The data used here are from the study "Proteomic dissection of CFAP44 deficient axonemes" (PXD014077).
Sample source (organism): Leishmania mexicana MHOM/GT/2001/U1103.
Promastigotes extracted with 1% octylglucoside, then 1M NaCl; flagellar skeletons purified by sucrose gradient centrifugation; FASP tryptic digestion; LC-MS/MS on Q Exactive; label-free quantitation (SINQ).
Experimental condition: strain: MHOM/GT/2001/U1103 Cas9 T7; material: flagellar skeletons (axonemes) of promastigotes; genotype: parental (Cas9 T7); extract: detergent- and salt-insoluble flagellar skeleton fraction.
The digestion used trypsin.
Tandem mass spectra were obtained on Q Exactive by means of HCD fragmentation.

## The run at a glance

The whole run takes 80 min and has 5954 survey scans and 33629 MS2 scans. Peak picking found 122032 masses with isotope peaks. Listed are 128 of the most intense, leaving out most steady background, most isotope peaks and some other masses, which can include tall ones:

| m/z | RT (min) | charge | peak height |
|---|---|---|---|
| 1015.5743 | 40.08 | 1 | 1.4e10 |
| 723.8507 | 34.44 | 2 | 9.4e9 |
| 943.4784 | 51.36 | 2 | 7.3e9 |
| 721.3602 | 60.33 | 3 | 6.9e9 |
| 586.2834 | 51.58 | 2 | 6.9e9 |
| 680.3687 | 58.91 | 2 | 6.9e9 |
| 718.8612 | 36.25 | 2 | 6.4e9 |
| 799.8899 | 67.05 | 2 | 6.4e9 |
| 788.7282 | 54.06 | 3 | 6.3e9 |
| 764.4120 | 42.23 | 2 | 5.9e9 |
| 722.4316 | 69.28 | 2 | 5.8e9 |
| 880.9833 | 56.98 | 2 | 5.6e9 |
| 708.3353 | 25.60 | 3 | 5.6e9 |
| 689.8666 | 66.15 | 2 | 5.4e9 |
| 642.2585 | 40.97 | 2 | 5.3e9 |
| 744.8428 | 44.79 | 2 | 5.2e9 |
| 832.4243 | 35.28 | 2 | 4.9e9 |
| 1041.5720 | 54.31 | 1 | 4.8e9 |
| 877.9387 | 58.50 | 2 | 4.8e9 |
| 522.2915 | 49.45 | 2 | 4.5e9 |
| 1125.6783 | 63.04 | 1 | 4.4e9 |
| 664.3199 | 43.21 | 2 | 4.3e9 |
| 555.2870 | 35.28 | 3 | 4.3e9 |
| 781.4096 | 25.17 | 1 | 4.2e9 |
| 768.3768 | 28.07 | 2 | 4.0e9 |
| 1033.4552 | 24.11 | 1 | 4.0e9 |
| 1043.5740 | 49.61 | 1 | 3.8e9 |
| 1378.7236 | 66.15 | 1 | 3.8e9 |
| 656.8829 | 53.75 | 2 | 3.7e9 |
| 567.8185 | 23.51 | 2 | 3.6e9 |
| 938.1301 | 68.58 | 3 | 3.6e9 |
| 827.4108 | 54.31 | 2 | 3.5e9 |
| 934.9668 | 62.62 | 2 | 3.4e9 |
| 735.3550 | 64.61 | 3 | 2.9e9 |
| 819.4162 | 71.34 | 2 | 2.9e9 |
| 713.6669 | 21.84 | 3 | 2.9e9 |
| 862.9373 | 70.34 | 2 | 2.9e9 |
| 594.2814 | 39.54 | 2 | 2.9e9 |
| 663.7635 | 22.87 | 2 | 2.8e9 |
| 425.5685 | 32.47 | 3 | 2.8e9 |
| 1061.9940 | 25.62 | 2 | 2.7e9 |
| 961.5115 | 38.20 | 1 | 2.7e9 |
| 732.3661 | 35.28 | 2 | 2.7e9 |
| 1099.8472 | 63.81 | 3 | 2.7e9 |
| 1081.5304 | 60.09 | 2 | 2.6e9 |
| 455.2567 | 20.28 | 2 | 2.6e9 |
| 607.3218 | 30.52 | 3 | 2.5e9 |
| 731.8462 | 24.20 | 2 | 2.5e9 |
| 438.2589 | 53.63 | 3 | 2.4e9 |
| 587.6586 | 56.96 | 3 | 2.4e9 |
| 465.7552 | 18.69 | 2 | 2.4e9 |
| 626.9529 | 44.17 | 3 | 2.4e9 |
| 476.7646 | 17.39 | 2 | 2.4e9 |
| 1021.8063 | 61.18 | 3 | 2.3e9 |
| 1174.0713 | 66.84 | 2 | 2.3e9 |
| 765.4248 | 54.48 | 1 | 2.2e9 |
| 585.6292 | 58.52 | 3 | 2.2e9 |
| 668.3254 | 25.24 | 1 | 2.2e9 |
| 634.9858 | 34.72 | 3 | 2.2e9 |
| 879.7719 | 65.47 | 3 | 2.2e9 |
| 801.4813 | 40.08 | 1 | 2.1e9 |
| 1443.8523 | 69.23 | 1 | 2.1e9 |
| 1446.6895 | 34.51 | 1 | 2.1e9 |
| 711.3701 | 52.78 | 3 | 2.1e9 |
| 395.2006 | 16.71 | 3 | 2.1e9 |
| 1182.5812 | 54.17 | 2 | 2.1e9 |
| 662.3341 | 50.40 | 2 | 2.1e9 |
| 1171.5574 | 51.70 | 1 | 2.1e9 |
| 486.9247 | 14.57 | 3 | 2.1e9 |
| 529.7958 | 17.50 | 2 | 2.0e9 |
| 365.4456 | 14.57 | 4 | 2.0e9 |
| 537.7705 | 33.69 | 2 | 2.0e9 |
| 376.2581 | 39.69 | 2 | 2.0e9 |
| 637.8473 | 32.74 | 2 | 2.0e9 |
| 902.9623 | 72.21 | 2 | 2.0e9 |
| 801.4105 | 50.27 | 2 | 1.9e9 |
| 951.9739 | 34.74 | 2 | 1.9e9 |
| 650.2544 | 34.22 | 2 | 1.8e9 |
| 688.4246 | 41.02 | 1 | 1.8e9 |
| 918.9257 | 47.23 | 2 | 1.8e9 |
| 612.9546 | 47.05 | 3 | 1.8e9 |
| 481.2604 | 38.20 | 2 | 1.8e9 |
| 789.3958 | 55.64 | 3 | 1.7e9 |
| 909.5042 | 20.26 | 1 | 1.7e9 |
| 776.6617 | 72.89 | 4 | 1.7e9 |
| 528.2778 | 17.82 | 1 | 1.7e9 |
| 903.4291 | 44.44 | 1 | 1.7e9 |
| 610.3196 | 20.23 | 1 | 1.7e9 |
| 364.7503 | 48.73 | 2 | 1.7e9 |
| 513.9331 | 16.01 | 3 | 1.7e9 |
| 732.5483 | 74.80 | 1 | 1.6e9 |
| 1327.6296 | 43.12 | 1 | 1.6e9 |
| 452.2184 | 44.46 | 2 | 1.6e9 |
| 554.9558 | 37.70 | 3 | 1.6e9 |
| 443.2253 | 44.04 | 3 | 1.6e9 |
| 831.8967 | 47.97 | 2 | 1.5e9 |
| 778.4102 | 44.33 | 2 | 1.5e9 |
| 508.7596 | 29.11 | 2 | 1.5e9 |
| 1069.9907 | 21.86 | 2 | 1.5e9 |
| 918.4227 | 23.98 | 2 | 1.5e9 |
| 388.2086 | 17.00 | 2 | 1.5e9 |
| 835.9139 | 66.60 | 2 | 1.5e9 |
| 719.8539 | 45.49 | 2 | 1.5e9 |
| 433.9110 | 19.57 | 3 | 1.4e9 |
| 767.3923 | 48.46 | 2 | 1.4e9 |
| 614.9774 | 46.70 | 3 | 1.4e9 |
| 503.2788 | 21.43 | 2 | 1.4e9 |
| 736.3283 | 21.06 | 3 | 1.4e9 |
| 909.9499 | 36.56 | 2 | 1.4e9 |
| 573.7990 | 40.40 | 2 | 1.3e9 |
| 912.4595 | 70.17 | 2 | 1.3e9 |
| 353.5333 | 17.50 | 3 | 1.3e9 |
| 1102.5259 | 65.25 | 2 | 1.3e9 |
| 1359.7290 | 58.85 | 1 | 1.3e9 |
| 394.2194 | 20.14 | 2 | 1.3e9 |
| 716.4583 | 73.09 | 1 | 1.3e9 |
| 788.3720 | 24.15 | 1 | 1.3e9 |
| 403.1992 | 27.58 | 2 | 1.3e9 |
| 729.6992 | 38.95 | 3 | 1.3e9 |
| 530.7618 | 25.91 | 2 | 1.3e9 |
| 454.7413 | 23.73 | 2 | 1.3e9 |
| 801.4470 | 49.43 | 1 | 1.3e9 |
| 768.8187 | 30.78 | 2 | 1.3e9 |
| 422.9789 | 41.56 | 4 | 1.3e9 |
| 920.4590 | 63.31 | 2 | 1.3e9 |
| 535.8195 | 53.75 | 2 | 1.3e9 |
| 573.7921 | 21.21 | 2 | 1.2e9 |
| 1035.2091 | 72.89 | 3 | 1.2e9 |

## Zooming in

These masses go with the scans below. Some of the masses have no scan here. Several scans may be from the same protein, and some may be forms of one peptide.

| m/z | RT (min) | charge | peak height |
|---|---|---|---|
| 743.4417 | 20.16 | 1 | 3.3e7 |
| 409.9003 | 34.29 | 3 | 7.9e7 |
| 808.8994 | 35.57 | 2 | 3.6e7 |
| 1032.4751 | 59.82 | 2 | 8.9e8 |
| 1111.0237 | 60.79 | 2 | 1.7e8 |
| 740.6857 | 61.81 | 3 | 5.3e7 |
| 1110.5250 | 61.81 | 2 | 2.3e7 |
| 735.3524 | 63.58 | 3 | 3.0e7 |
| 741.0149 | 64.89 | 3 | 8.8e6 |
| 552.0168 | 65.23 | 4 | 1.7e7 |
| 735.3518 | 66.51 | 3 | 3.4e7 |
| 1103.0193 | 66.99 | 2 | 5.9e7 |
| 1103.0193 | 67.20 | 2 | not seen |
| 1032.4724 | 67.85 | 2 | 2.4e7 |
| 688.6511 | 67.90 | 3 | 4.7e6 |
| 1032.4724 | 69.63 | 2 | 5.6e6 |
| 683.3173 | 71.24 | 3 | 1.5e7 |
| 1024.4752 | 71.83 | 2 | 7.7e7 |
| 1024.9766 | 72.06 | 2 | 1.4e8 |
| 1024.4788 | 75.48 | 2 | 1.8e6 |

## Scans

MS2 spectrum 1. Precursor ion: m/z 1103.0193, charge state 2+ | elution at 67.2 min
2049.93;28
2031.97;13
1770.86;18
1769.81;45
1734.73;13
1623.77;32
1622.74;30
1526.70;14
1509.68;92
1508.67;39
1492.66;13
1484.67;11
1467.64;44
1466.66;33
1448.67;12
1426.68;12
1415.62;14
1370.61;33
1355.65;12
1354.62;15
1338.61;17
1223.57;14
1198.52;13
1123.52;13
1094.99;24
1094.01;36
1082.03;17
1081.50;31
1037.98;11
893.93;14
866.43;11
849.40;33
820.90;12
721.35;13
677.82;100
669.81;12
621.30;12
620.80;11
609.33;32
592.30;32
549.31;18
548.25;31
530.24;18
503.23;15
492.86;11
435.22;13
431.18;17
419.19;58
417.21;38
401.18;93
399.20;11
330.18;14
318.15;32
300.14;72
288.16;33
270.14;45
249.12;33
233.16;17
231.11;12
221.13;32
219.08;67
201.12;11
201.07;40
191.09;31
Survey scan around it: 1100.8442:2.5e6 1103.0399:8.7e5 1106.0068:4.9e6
ID: MSVTFIGN(deam)NTC(cam)IQEMFRR, probability 95%
Assigned peaks: y_4 (609.33), y_6 (866.43), y_9²⁺ (620.80), y_10 (1354.62), y_10²⁺ (677.82), y_12 (1526.70), y_14²⁺ (893.93), b_2 (219.08), b_3 (318.15), b_4 (419.19), b_13 (1467.64), y_4-NH3 (592.30), y_5-NH3 (721.35), y_6-NH3 (849.40), y_9-NH3 (1223.57), y_12-H2O (1508.67), y_12-NH3 (1509.68), y_13-NH3 (1622.74), y_14-NH3 (1769.81), b_2-H2O (201.07), b_3-H2O (300.14), b_4-H2O (401.18), b_5-H2O (548.25), a_2 (191.09), parent-H2O²⁺ (1094.01), int(VT) (201.12), int(TF-CO) (221.13), int(TF-H2O) (231.11), int(TF) (249.12), int(SVT-H2O) (270.14), int(SVT) (288.16), int(SVTF) (435.22), y_9²⁺ iso1 (621.30)

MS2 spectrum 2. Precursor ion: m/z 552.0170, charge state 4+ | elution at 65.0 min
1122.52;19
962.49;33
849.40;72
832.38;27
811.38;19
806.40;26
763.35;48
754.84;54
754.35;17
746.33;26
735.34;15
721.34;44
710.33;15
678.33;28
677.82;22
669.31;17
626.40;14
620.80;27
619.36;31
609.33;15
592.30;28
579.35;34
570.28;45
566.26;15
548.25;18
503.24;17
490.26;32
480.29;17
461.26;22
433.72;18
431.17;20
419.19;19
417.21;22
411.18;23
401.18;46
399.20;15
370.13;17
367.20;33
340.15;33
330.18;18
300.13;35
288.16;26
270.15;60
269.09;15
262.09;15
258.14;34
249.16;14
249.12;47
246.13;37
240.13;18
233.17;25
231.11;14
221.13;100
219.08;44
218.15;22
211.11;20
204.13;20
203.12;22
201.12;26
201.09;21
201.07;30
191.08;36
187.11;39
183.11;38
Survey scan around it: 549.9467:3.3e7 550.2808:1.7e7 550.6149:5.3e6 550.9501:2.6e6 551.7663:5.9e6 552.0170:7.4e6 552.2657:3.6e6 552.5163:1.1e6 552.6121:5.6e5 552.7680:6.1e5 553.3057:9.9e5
ID: MSVTFIGNNTC(cam)IQEMFRR selected as M+1, probability 99%
Assigned peaks: y_4 (609.33), y_6²⁺ (433.72), y_7²⁺ (490.26), y_8²⁺ (570.28), y_9²⁺ (620.80), y_10²⁺ (677.82), y_12²⁺ (763.35), b_2 (219.08), b_4 (419.19), b_5 (566.26), y_3-NH3 (461.26), y_4-NH3 (592.30), y_5-NH3 (721.34), y_6-NH3 (849.40), y_7-NH3 (962.49), y_8-NH3 (1122.52), y_10-NH3²⁺ (669.31), y_12-H2O²⁺ (754.35), y_12-NH3²⁺ (754.84), y_13-NH3²⁺ (811.38), b_2-H2O (201.07), b_3-H2O (300.13), b_4-H2O (401.18), b_5-H2O (548.25), a_2 (191.08), int(VT-H2O) (183.11), int(SV) (187.11), int(VT) (201.12), int(TF-CO) (221.13), int(TF-H2O) (231.11), int(TF) (249.12), int(TC(cam)) (262.09), int(SVT-H2O) (270.15), int(SVT) (288.16)

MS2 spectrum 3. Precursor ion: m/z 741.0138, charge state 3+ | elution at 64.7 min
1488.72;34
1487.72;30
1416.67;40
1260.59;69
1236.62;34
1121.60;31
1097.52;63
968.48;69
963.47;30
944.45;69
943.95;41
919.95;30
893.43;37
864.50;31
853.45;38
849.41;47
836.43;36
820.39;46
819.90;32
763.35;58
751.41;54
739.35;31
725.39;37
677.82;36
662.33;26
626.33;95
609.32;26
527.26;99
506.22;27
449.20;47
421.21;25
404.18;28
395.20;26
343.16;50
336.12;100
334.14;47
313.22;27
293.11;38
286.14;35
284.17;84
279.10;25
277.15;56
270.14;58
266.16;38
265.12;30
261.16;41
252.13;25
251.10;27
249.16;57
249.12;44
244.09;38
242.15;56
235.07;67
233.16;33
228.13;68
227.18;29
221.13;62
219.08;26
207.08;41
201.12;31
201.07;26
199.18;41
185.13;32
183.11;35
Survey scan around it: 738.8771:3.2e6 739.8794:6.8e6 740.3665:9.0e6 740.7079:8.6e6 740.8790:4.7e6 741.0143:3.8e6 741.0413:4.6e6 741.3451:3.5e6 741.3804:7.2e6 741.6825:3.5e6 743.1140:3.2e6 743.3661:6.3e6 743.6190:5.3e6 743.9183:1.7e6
ID: M(ox)SVTFIGNNTC(cam)IQEMFRR selected as M+1, probability 55%
Assigned peaks: y_10²⁺ (677.82), y_12²⁺ (763.35), y_13²⁺ (819.90), y_14²⁺ (893.43), y_15²⁺ (943.95), b_2 (235.07), b_3 (334.14), b_3-CH4SO (270.14), a_2 (207.08), y_13²⁺ iso1 (820.39), y_15²⁺ iso1 (944.45)

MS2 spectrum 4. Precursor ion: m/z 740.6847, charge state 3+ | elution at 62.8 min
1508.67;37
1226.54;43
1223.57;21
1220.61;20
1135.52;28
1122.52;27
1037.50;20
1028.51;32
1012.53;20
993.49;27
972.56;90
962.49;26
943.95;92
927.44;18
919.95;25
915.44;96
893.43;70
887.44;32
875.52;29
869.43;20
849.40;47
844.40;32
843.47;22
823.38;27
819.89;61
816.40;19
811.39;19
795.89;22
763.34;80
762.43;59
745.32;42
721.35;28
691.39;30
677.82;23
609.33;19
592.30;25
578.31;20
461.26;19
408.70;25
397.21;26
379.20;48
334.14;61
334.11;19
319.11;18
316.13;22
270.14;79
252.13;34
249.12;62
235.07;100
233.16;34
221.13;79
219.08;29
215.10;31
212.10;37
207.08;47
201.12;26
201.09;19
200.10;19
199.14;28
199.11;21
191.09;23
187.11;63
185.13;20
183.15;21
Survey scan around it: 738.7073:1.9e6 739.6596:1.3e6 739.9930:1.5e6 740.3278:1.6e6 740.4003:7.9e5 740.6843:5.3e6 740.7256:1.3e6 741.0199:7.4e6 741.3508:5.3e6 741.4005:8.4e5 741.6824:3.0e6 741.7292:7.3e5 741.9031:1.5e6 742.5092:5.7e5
ID: M(ox)SVTFIGNNTC(cam)IQEMFRR, probability 90%
Assigned peaks: y_4 (609.33), y_10²⁺ (677.82), y_12²⁺ (763.34), y_13²⁺ (819.89), y_14²⁺ (893.43), y_15²⁺ (943.95), y_16²⁺ (993.49), b_2 (235.07), b_3 (334.14), y_3-NH3 (461.26), y_4-NH3 (592.30), y_5-NH3 (721.35), y_6-NH3 (849.40), y_7-NH3 (962.49), y_8-NH3 (1122.52), y_9-NH3 (1223.57), y_12-NH3 (1508.67), y_13-NH3²⁺ (811.39), b_3-CH4SO (270.14), b_3-H2O (316.13), a_2 (207.08)

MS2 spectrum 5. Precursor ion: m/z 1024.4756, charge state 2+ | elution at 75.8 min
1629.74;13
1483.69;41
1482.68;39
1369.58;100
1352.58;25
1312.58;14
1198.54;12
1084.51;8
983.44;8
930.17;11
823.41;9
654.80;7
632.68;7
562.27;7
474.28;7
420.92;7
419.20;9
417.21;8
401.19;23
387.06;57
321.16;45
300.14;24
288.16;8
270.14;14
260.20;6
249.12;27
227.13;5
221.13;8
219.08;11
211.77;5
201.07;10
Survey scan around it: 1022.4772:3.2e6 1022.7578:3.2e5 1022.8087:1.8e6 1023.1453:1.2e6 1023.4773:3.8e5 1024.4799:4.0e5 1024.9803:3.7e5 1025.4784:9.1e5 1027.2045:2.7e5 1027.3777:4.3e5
Relative to scan 1, this peptide measures about 157.09 Da lighter. The peaks in common include that scan's b_2 and b_4. Shifted by that mass: scan 1's y_12 to 1369.58 (y_11 here).
ID: MSVTFIGNNTC(cam)IQEMFR, probability 99%
Assigned peaks: y_6 (823.41), y_7 (983.44), y_8 (1084.51), y_9 (1198.54), y_10 (1312.58), y_11 (1369.58), y_12 (1482.68), y_13 (1629.74), b_2 (219.08), b_4 (419.20), y_11-NH3 (1352.58), b_2-H2O (201.07), b_3-H2O (300.14), b_4-H2O (401.19), int(TF-CO) (221.13), int(TF) (249.12), int(SVT-H2O) (270.14), int(SVT) (288.16), y_12 iso1 (1483.69)

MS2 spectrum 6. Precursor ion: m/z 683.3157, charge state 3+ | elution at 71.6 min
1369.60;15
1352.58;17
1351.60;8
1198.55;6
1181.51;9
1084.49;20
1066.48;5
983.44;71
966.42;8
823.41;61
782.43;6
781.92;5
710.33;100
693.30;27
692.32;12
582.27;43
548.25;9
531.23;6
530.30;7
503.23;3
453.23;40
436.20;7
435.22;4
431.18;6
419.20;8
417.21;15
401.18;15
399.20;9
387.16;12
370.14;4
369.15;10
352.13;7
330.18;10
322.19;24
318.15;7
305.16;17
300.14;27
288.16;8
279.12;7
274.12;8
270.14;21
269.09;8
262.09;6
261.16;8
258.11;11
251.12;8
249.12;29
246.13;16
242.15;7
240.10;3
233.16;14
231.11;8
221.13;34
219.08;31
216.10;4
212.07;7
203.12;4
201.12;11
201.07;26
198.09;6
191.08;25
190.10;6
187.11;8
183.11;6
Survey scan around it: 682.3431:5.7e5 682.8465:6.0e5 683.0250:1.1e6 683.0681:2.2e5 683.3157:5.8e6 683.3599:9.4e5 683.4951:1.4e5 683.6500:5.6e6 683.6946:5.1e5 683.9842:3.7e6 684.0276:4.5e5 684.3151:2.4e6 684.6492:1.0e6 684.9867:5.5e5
Same neutral mass as scan 5, in a different charge state, but 4 min earlier. The peaks in common include that scan's b_2, b_4, y_6, y_7, y_8 and y_11.
ID: MSVTFIGNNTC(cam)IQEMFR, probability 99%
Assigned peaks: y_2 (322.19), y_3 (453.23), y_4 (582.27), y_5 (710.33), y_6 (823.41), y_7 (983.44), y_8 (1084.49), y_11 (1369.60), b_2 (219.08), b_3 (318.15), b_4 (419.20), y_2-NH3 (305.16), y_3-NH3 (436.20), y_5-H2O (692.32), y_5-NH3 (693.30), y_7-NH3 (966.42), y_8-H2O (1066.48), y_9-NH3 (1181.51), y_11-NH3 (1352.58), b_2-H2O (201.07), b_3-H2O (300.14), b_4-H2O (401.18), b_5-H2O (548.25), a_2 (191.08), int(VT-H2O) (183.11), int(SV) (187.11), int(NT-H2O) (198.09), int(VT) (201.12), int(NT) (216.10), int(TF-CO) (221.13), int(TF-H2O) (231.11), int(FI-CO) (233.16), int(QE-H2O) (240.10), int(IQ) (242.15), int(C(cam)I-CO) (246.13), int(TF) (249.12), int(MF-CO) (251.12), int(QE) (258.11), int(FI) (261.16), int(TC(cam)) (262.09), int(SVT-H2O) (270.14), int(C(cam)I) (274.12), int(MF) (279.12), int(SVT) (288.16), int(GNNT) (387.16), int(IGNN) (399.20), int(SVTF) (435.22), int(TC(cam)IQ) (503.23)

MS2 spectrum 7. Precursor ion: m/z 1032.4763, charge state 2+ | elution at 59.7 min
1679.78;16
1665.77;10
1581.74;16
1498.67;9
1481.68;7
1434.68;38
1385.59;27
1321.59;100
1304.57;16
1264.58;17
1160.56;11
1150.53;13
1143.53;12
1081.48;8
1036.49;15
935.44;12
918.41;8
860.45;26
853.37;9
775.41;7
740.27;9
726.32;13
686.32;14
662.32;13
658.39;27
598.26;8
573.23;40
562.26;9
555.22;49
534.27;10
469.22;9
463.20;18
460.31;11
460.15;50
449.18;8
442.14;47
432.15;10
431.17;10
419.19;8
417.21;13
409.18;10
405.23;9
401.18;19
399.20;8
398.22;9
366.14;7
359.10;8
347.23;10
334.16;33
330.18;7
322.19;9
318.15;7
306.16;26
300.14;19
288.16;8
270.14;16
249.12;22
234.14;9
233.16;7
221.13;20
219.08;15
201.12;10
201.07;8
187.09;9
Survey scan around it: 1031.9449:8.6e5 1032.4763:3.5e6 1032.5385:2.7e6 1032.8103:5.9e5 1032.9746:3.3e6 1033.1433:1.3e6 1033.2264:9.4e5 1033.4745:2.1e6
Compared with scan 5, this peptide measures about 16.00 Da heavier. The peaks in common include scan 5's b_2 and b_4. Shifted by that mass: that scan's y_11 to 1385.59, y_12 to 1498.67.
ID: MSVTFIGNNTC(cam)IQEM(ox)FR, probability 99%
Assigned peaks: y_2 (322.19), y_3 (469.22), y_4 (598.26), y_5 (726.32), y_11 (1385.59), y_12 (1498.67), b_2 (219.08), b_3 (318.15), b_4 (419.19), y_3-CH4SO (405.23), y_4-CH4SO (534.27), y_5-CH4SO (662.32), y_6-CH4SO (775.41), y_7-CH4SO (935.44), y_8-CH4SO (1036.49), y_9-CH4SO (1150.53), y_10-CH4SO (1264.58), y_12-CH4SO (1434.68), y_13-CH4SO (1581.74), b_2-H2O (201.07), b_3-H2O (300.14), b_4-H2O (401.18), b_12-NH3 (1321.59), int(SVT-H2O) (270.14), int(SVT) (288.16)
Probable second peptide in the scan: FWEVISDEHGVDPTGTYQGDSDLQLER (3+), giving b_2 (334.16), b_3 (463.20), b_4 (562.26), y_5 (658.39), y_7 (860.45), y_10 (1160.56), y_13 (1481.68), y_15 (1679.78)

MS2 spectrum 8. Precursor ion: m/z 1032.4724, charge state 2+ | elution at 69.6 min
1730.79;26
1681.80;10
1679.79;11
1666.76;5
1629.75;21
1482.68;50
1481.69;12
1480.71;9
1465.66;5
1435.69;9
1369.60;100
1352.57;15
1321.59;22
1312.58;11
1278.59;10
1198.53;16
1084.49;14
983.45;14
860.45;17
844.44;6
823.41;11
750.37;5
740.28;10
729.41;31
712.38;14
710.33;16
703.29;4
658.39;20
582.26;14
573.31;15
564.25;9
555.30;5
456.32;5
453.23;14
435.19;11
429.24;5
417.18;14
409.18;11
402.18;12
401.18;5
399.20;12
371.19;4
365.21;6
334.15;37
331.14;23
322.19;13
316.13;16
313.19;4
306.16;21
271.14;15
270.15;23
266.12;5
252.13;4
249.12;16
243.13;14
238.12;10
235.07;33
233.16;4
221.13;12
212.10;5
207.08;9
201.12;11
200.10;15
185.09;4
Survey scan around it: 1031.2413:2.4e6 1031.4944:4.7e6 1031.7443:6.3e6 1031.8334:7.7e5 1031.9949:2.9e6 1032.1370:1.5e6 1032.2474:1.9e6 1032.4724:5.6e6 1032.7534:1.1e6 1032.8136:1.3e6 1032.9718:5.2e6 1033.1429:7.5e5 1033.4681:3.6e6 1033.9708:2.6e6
Relative to scan 5, the neutral mass is about 15.99 Da heavier. Shared peaks include scan 5's y_6, y_7, y_8, y_9, y_10, y_11 and y_13. Shifted by that mass: scan 5's b_2 to 235.07, b_4 to 435.19.
ID: M(ox)SVTFIGNNTC(cam)IQEMFR, probability 99%
Assigned peaks: y_2 (322.19), y_3 (453.23), y_5 (710.33), y_6 (823.41), y_7 (983.45), y_8 (1084.49), y_9 (1198.53), y_10 (1312.58), y_11 (1369.60), y_13 (1629.75), y_14 (1730.79), b_2 (235.07), b_3 (334.15), b_4 (435.19), b_5 (582.26), b_13 (1482.68), y_11-NH3 (1352.57), b_3-CH4SO (270.15), b_3-H2O (316.13), b_4-CH4SO (371.19), b_4-H2O (417.18), b_5-H2O (564.25), b_13-NH3 (1465.66), a_2 (207.08), int(VT) (201.12), int(TF-CO) (221.13), int(TF) (249.12)
Probable second peptide in the scan: MAQALEMFGPTEDALHQAGIEFVHPAEEVEDGNLNRR (4+), giving b_3 (331.14), b_4 (402.18), y_6 (729.41), y_7 (844.44)

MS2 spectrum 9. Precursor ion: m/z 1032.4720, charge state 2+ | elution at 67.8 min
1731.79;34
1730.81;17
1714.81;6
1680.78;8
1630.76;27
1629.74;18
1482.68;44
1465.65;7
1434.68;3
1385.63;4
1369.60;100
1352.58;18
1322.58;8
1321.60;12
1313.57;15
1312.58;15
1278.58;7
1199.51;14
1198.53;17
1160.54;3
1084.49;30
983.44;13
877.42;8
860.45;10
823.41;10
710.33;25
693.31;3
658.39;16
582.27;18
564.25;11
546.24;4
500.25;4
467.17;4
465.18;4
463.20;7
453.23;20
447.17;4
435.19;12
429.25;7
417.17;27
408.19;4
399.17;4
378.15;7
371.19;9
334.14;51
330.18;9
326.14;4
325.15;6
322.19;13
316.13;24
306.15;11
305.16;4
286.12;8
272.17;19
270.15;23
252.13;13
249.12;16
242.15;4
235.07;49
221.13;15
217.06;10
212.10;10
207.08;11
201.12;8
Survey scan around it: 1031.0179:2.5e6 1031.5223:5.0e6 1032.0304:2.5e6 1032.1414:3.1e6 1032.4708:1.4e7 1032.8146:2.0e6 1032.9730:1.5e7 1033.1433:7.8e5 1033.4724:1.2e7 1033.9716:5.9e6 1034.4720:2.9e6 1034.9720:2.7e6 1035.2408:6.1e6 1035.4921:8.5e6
Same precursor as scan 8, but 2 min earlier. The peaks in common include scan 8's y_6, y_7, y_8, y_9, y_10, y_11, y_13 and y_14.
ID: M(ox)SVTFIGNNTC(cam)IQEMFR, probability 99%
Assigned peaks: y_2 (322.19), y_3 (453.23), y_5 (710.33), y_6 (823.41), y_7 (983.44), y_8 (1084.49), y_9 (1198.53), y_10 (1312.58), y_11 (1369.60), y_13 (1629.74), y_14 (1730.81), b_2 (235.07), b_3 (334.14), b_4 (435.19), b_5 (582.27), b_13 (1482.68), y_2-NH3 (305.16), y_5-NH3 (693.31), y_11-NH3 (1352.58), b_2-H2O (217.06), b_3-CH4SO (270.15), b_3-H2O (316.13), b_4-CH4SO (371.19), b_4-H2O (417.17), b_5-H2O (564.25), b_13-NH3 (1465.65), a_2 (207.08), int(VT) (201.12), int(TF-CO) (221.13), int(IQ) (242.15), int(TF) (249.12), y_13 iso1 (1630.76)

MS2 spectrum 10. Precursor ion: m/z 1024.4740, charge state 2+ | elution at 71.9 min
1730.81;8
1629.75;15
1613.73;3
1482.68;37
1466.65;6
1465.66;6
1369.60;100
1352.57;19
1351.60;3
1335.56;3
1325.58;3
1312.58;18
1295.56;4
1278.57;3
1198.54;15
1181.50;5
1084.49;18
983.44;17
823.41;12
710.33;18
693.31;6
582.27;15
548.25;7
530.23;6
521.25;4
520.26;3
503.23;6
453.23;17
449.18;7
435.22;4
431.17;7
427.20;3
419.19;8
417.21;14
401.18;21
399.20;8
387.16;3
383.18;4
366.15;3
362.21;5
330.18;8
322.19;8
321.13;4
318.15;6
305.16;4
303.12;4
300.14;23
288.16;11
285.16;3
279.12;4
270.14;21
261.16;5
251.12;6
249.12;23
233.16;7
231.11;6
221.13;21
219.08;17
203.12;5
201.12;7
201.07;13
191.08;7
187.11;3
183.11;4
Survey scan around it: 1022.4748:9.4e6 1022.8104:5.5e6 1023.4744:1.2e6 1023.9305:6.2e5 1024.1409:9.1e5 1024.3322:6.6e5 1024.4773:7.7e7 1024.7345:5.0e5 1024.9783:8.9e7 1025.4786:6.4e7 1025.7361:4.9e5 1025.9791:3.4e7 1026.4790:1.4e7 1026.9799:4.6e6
Same precursor as scan 5, but 4 min earlier. The peaks in common include scan 5's y_6, y_7, y_8, y_9, y_10, y_11, y_12 and y_13.
ID: MSVTFIGNNTC(cam)IQEMFR, probability 99%
Assigned peaks: y_2 (322.19), y_3 (453.23), y_4 (582.27), y_5 (710.33), y_6 (823.41), y_7 (983.44), y_8 (1084.49), y_9 (1198.54), y_10 (1312.58), y_11 (1369.60), y_12 (1482.68), y_13 (1629.75), y_14 (1730.81), b_2 (219.08), b_3 (318.15), b_4 (419.19), y_2-NH3 (305.16), y_5-NH3 (693.31), y_9-NH3 (1181.50), y_10-NH3 (1295.56), y_11-H2O (1351.60), y_11-NH3 (1352.57), y_12-NH3 (1465.66), b_2-H2O (201.07), b_3-H2O (300.14), b_4-H2O (401.18), b_5-H2O (548.25), a_2 (191.08), int(VT-H2O) (183.11), int(SV) (187.11), int(VT) (201.12), int(TF-CO) (221.13), int(TF-H2O) (231.11), int(FI-CO) (233.16), int(TF) (249.12), int(MF-CO) (251.12), int(FI) (261.16), int(SVT-H2O) (270.14), int(MF) (279.12), int(IGN) (285.16), int(SVT) (288.16), int(TFI) (362.21), int(GNNT) (387.16), int(SVTF) (435.22), int(TC(cam)IQ) (503.23), y_12-NH3 iso1 (1466.65)

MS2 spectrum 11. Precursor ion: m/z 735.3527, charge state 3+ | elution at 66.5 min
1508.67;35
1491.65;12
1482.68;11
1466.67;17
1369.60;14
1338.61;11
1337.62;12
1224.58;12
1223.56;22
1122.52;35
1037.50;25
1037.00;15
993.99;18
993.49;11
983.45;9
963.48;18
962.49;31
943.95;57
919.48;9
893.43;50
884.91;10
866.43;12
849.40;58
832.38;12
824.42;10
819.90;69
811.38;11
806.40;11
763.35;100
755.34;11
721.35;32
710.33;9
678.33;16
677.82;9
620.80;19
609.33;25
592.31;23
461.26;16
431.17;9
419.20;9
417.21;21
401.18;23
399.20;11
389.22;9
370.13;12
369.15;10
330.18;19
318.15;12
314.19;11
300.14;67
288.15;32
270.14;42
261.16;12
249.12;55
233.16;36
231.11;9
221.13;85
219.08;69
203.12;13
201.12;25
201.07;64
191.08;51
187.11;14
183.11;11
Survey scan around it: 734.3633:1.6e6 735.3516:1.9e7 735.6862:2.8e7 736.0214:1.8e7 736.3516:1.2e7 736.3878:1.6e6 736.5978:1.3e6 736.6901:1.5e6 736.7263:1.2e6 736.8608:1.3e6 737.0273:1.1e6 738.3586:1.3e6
Compared with scan 1, this peptide measures about 0.99 Da lighter. Shared peaks include scan 1's b_2, b_3, b_4, y_4, y_6, y_9²⁺ and y_10²⁺. Shifted by that mass, divided by the ion's charge: that scan's b_13 to 1466.67, y_14²⁺ to 893.43.
ID: MSVTFIGNNTC(cam)IQEMFRR, probability 99%
Assigned peaks: y_4 (609.33), y_6 (866.43), y_9²⁺ (620.80), y_10²⁺ (677.82), y_12²⁺ (763.35), y_13²⁺ (819.90), y_14²⁺ (893.43), y_15²⁺ (943.95), y_16²⁺ (993.49), y_17²⁺ (1037.00), b_2 (219.08), b_3 (318.15), b_4 (419.20), b_12 (1338.61), b_13 (1466.67), y_2-NH3 (314.19), y_3-NH3 (461.26), y_5-NH3 (721.35), y_6-NH3 (849.40), y_7-NH3 (962.49), y_8-NH3 (1122.52), y_9-NH3 (1223.56), y_12-NH3 (1508.67), y_13-NH3²⁺ (811.38), y_14-NH3²⁺ (884.91), b_2-H2O (201.07), b_3-H2O (300.14), b_4-H2O (401.18), a_2 (191.08), int(VT-H2O) (183.11), int(SV) (187.11), int(VT) (201.12), int(TF-CO) (221.13), int(TF-H2O) (231.11), int(FI-CO) (233.16), int(TF) (249.12), int(FI) (261.16), int(SVT-H2O) (270.14), int(SVT) (288.15), int(IGNN) (399.20), y_16²⁺ iso1 (993.99), y_17²⁺ iso1 (1037.50)

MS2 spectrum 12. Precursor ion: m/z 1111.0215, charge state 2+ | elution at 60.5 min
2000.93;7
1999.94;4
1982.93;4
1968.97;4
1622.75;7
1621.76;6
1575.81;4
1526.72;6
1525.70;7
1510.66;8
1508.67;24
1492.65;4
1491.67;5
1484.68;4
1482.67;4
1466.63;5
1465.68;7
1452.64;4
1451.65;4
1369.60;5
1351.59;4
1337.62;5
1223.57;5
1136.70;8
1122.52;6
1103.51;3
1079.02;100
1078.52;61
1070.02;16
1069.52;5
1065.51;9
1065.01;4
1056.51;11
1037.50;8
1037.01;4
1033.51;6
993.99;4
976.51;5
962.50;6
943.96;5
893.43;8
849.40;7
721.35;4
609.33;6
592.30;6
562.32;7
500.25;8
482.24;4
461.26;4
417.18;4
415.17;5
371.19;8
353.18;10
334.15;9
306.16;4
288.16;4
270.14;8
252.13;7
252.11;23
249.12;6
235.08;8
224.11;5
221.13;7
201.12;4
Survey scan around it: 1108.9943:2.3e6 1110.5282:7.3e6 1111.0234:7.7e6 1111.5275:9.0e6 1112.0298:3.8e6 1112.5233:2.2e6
ID: M(ox)SVTFIGNNTC(cam)IQEMFRR selected as M+1, probability 90%
Assigned peaks: y_4 (609.33), y_12 (1525.70), y_14²⁺ (893.43), y_15²⁺ (943.96), y_17²⁺ (1037.01), b_2 (235.08), b_3 (334.15), b_13 (1482.67), y_3-NH3 (461.26), y_4-NH3 (592.30), y_5-NH3 (721.35), y_6-NH3 (849.40), y_7-NH3 (962.50), y_8-NH3 (1122.52), y_9-NH3 (1223.57), y_10-NH3 (1337.62), y_11-NH3 (1451.65), y_12-NH3 (1508.67), y_13-NH3 (1621.76), y_16-NH3 (1968.97), b_3-CH4SO (270.14), b_4-CH4SO (371.19), b_4-H2O (417.18), parent-CH4SO²⁺ (1078.52), int(SVT) (288.16), y_17²⁺ iso1 (1037.50), parent-CH4SO²⁺ iso1 (1079.02)

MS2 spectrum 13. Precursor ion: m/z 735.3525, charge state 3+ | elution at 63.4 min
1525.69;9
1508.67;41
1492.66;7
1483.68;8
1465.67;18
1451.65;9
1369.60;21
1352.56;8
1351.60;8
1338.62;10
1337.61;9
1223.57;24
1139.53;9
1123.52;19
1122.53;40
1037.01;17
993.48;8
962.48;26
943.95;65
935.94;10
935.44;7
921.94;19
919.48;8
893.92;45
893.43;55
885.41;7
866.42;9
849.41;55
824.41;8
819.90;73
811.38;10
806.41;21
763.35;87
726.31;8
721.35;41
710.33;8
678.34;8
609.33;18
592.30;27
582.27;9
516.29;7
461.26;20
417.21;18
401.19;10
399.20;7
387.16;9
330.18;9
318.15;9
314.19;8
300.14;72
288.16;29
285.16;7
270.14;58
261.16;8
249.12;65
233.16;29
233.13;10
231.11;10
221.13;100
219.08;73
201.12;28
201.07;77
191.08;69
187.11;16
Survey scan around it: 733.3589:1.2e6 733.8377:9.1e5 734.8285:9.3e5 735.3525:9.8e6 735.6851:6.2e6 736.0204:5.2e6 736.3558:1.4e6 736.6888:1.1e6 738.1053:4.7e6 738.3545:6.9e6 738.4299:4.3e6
The same precursor as scan 11, but 3 min earlier. Recurring here: that scan's y_4, y_6, y_12²⁺, y_13²⁺, y_14²⁺, y_15²⁺, y_16²⁺ and y_17²⁺.
ID: MSVTFIGNNTC(cam)IQEMFRR, probability 99%
Assigned peaks: y_4 (609.33), y_6 (866.42), y_8 (1139.53), y_12 (1525.69), y_12²⁺ (763.35), y_13²⁺ (819.90), y_14²⁺ (893.43), y_15²⁺ (943.95), y_16²⁺ (993.48), y_17²⁺ (1037.01), b_2 (219.08), b_3 (318.15), b_12 (1338.62), y_2-NH3 (314.19), y_3-NH3 (461.26), y_4-NH3 (592.30), y_5-NH3 (721.35), y_6-NH3 (849.41), y_7-NH3 (962.48), y_8-NH3 (1122.53), y_9-NH3 (1223.57), y_10-NH3 (1337.61), y_11-NH3 (1451.65), y_12-NH3 (1508.67), y_13-NH3²⁺ (811.38), y_15-NH3²⁺ (935.44), b_2-H2O (201.07), b_3-H2O (300.14), b_4-H2O (401.19), a_2 (191.08), int(SV) (187.11), int(VT) (201.12), int(TF-CO) (221.13), int(TF-H2O) (231.11), int(FI-CO) (233.16), int(TF) (249.12), int(FI) (261.16), int(SVT-H2O) (270.14), int(IGN) (285.16), int(SVT) (288.16), int(GNNT) (387.16), int(IGNN) (399.20), y_15-NH3²⁺ iso1 (935.94)

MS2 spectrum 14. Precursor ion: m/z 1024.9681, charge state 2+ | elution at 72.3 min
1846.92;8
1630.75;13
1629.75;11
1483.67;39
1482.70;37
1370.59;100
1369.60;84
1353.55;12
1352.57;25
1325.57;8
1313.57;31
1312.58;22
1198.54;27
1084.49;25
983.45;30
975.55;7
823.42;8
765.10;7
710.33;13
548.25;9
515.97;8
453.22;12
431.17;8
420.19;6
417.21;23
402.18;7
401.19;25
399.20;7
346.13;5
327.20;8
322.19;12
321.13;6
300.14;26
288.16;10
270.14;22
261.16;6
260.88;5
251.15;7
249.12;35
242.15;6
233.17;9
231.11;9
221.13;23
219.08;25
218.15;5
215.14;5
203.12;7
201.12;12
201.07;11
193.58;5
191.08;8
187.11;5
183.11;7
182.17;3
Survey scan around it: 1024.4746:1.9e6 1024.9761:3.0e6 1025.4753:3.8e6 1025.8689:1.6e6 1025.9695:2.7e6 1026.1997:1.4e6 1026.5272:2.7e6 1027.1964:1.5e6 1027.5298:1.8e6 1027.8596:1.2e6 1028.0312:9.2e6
Against scan 5, this peptide measures about 0.99 Da heavier. The peaks in common include that scan's b_2, y_6, y_7, y_8 and y_9. Shifted by that mass: scan 5's y_10 to 1313.57, y_11 to 1370.59, y_12 to 1483.67, y_13 to 1630.75.
ID: MSVTFIGN(deam)NTC(cam)IQEMFR, probability 65%; or MSVTFIGNNTC(cam)IQEMFR selected as M+1, probability 20%
Either deamidation, or the instrument picked a heavier isotope.
Assigned peaks for the leading candidate: y_2 (322.19), y_3 (453.22), y_5 (710.33), y_6 (823.42), y_7 (983.45), y_8 (1084.49), y_9 (1198.54), y_10 (1313.57), y_11 (1370.59), y_12 (1483.67), y_13 (1630.75), b_2 (219.08), y_11-H2O (1352.57), y_11-NH3 (1353.55), b_2-H2O (201.07), b_3-H2O (300.14), b_4-H2O (401.19), b_5-H2O (548.25), a_2 (191.08), int(VT-H2O) (183.11), int(SV) (187.11), int(VT) (201.12), int(TF-CO) (221.13), int(TF-H2O) (231.11), int(FI-CO) (233.17), int(IQ) (242.15), int(TF) (249.12), int(FI) (261.16), int(SVT-H2O) (270.14), int(SVT) (288.16), int(C(cam)IQ) (402.18)

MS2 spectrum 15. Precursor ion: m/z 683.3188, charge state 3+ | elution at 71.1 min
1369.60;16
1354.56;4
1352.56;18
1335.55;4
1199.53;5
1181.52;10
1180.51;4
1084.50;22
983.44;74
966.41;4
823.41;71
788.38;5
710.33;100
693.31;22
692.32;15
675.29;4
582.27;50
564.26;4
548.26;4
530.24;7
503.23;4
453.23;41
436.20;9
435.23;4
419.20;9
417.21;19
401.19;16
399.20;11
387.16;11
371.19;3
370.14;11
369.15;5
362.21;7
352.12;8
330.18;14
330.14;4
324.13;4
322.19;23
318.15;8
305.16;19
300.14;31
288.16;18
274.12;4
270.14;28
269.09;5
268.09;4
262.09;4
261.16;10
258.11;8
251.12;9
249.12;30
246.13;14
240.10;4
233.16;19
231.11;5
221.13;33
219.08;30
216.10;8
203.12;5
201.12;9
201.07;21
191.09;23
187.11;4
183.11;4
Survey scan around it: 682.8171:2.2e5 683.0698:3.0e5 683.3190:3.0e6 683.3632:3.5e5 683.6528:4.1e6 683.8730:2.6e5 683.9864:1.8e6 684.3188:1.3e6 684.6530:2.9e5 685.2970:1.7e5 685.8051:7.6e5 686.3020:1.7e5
Same neutral mass as scan 10, in a different charge state. Recurring here: that scan's y_2, y_3, y_4, y_5, y_6, y_7, y_8 and y_11.
ID: MSVTFIGNNTC(cam)IQEMFR, probability 99%
Assigned peaks: y_2 (322.19), y_3 (453.23), y_4 (582.27), y_5 (710.33), y_6 (823.41), y_7 (983.44), y_8 (1084.50), y_11 (1369.60), b_2 (219.08), b_3 (318.15), b_4 (419.20), y_2-NH3 (305.16), y_3-NH3 (436.20), y_4-H2O (564.26), y_5-H2O (692.32), y_5-NH3 (693.31), y_7-NH3 (966.41), y_9-H2O (1180.51), y_9-NH3 (1181.52), y_11-NH3 (1352.56), b_2-H2O (201.07), b_3-H2O (300.14), b_4-H2O (401.19), b_5-H2O (548.26), a_2 (191.09), int(VT-H2O) (183.11), int(SV) (187.11), int(VT) (201.12), int(NT) (216.10), int(TF-CO) (221.13), int(TF-H2O) (231.11), int(FI-CO) (233.16), int(QE-H2O) (240.10), int(C(cam)I-CO) (246.13), int(TF) (249.12), int(QE) (258.11), int(FI) (261.16), int(TC(cam)) (262.09), int(SVT-H2O) (270.14), int(C(cam)I) (274.12), int(SVT) (288.16), int(NNT) (330.14), int(TFI) (362.21), int(IQE) (371.19), int(GNNT) (387.16), int(IGNN) (399.20), int(SVTF) (435.23), int(TC(cam)IQ) (503.23)

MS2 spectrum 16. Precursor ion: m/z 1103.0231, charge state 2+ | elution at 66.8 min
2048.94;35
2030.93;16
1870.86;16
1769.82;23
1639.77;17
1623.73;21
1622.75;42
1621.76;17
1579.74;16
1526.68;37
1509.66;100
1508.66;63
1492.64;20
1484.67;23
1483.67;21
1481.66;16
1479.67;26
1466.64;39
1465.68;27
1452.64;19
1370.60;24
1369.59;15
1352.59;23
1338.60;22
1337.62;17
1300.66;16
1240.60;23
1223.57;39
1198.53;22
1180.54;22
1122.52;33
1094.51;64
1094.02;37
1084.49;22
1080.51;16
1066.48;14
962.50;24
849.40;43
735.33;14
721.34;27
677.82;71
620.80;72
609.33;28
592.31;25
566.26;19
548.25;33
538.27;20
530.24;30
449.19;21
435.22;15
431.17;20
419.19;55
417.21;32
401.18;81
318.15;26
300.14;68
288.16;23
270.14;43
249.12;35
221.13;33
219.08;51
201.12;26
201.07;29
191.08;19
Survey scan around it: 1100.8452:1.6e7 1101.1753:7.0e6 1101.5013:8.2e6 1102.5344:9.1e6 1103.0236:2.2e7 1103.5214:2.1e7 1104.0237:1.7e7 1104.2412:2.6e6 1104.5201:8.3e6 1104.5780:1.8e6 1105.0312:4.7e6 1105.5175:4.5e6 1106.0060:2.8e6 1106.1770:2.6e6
The same precursor as scan 1 and at about the same time. A modification may sit on another residue here, which would move the fragments between the two sites. The peaks in common include scan 1's b_2, b_3, b_4, y_4, y_9²⁺ and y_12.
ID: MSVTFIGNN(deam)TC(cam)IQEMFRR, probability 80%; or MSVTFIGN(deam)NTC(cam)IQEMFRR, probability 15%
The site of the modification is ambiguous.
Assigned peaks for the leading candidate: y_4 (609.33), y_9 (1240.60), y_9²⁺ (620.80), y_11²⁺ (735.33), y_12 (1526.68), y_13 (1639.77), b_2 (219.08), b_3 (318.15), b_4 (419.19), b_5 (566.26), b_10 (1066.48), b_17 (2030.93), y_4-NH3 (592.31), y_5-NH3 (721.34), y_6-NH3 (849.40), y_7-NH3 (962.50), y_8-NH3 (1122.52), y_9-NH3 (1223.57), y_10-H2O (1337.62), y_10-NH3 (1338.60), y_11-NH3 (1452.64), y_12-H2O (1508.66), y_12-NH3 (1509.66), y_13-H2O (1621.76), y_13-NH3 (1622.75), y_14-NH3 (1769.82), y_15-NH3 (1870.86), b_2-H2O (201.07), b_3-H2O (300.14), b_4-H2O (401.18), b_5-H2O (548.25), a_2 (191.08), a_5 (538.27), parent-H2O²⁺ (1094.02), parent-NH3²⁺ (1094.51), int(VT) (201.12), int(TF-CO) (221.13), int(TF) (249.12), int(SVT-H2O) (270.14), int(SVT) (288.16), int(SVTF) (435.22)

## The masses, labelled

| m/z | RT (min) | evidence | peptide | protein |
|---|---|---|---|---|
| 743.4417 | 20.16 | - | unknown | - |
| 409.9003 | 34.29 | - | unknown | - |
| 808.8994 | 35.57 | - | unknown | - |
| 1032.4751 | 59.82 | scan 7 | MSVTFIGNNTC(cam)IQEM(ox)FR | Tubulin beta chain (E9B3R4) |
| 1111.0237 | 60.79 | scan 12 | M(ox)SVTFIGNNTC(cam)IQEMFRR selected as M+1 | Tubulin beta chain (E9B3R4) |
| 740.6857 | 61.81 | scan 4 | M(ox)SVTFIGNNTC(cam)IQEMFRR | Tubulin beta chain (E9B3R4) |
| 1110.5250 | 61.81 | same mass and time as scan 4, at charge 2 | M(ox)SVTFIGNNTC(cam)IQEMFRR | Tubulin beta chain (E9B3R4) |
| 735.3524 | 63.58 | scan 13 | MSVTFIGNNTC(cam)IQEMFRR | Tubulin beta chain (E9B3R4) |
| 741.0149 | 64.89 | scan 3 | M(ox)SVTFIGNNTC(cam)IQEMFRR selected as M+1 (uncertain) | Tubulin beta chain (E9B3R4), if the peptide is right |
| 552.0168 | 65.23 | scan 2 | MSVTFIGNNTC(cam)IQEMFRR selected as M+1 | Tubulin beta chain (E9B3R4) |
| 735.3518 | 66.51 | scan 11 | MSVTFIGNNTC(cam)IQEMFRR | Tubulin beta chain (E9B3R4) |
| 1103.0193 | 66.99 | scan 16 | MSVTFIGNN(deam)TC(cam)IQEMFRR (site uncertain) | Tubulin beta chain (E9B3R4) |
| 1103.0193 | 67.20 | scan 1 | MSVTFIGN(deam)NTC(cam)IQEMFRR | Tubulin beta chain (E9B3R4) |
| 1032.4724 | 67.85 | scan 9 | M(ox)SVTFIGNNTC(cam)IQEMFR | Tubulin beta chain (E9B3R4) |
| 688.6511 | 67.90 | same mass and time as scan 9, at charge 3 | M(ox)SVTFIGNNTC(cam)IQEMFR | Tubulin beta chain (E9B3R4) |
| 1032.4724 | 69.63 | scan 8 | M(ox)SVTFIGNNTC(cam)IQEMFR | Tubulin beta chain (E9B3R4) |
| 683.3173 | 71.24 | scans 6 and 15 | MSVTFIGNNTC(cam)IQEMFR | Tubulin beta chain (E9B3R4) |
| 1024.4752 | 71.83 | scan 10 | MSVTFIGNNTC(cam)IQEMFR | Tubulin beta chain (E9B3R4) |
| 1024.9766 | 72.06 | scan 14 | MSVTFIGN(deam)NTC(cam)IQEMFR (uncertain) | Tubulin beta chain (E9B3R4) |
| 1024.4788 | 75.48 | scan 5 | MSVTFIGNNTC(cam)IQEMFR | Tubulin beta chain (E9B3R4) |

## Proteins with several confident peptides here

- Scans 1, 2, 4, 5, 6, 7, 8, 9, 10, 11, 12, 13, 14, 15 and 16: 2 peptides of Tubulin beta chain (LMXM_32_0794, E9B3R4). These scans cover residues 413-430 of its 493 residues. Scan 3 may belong here too.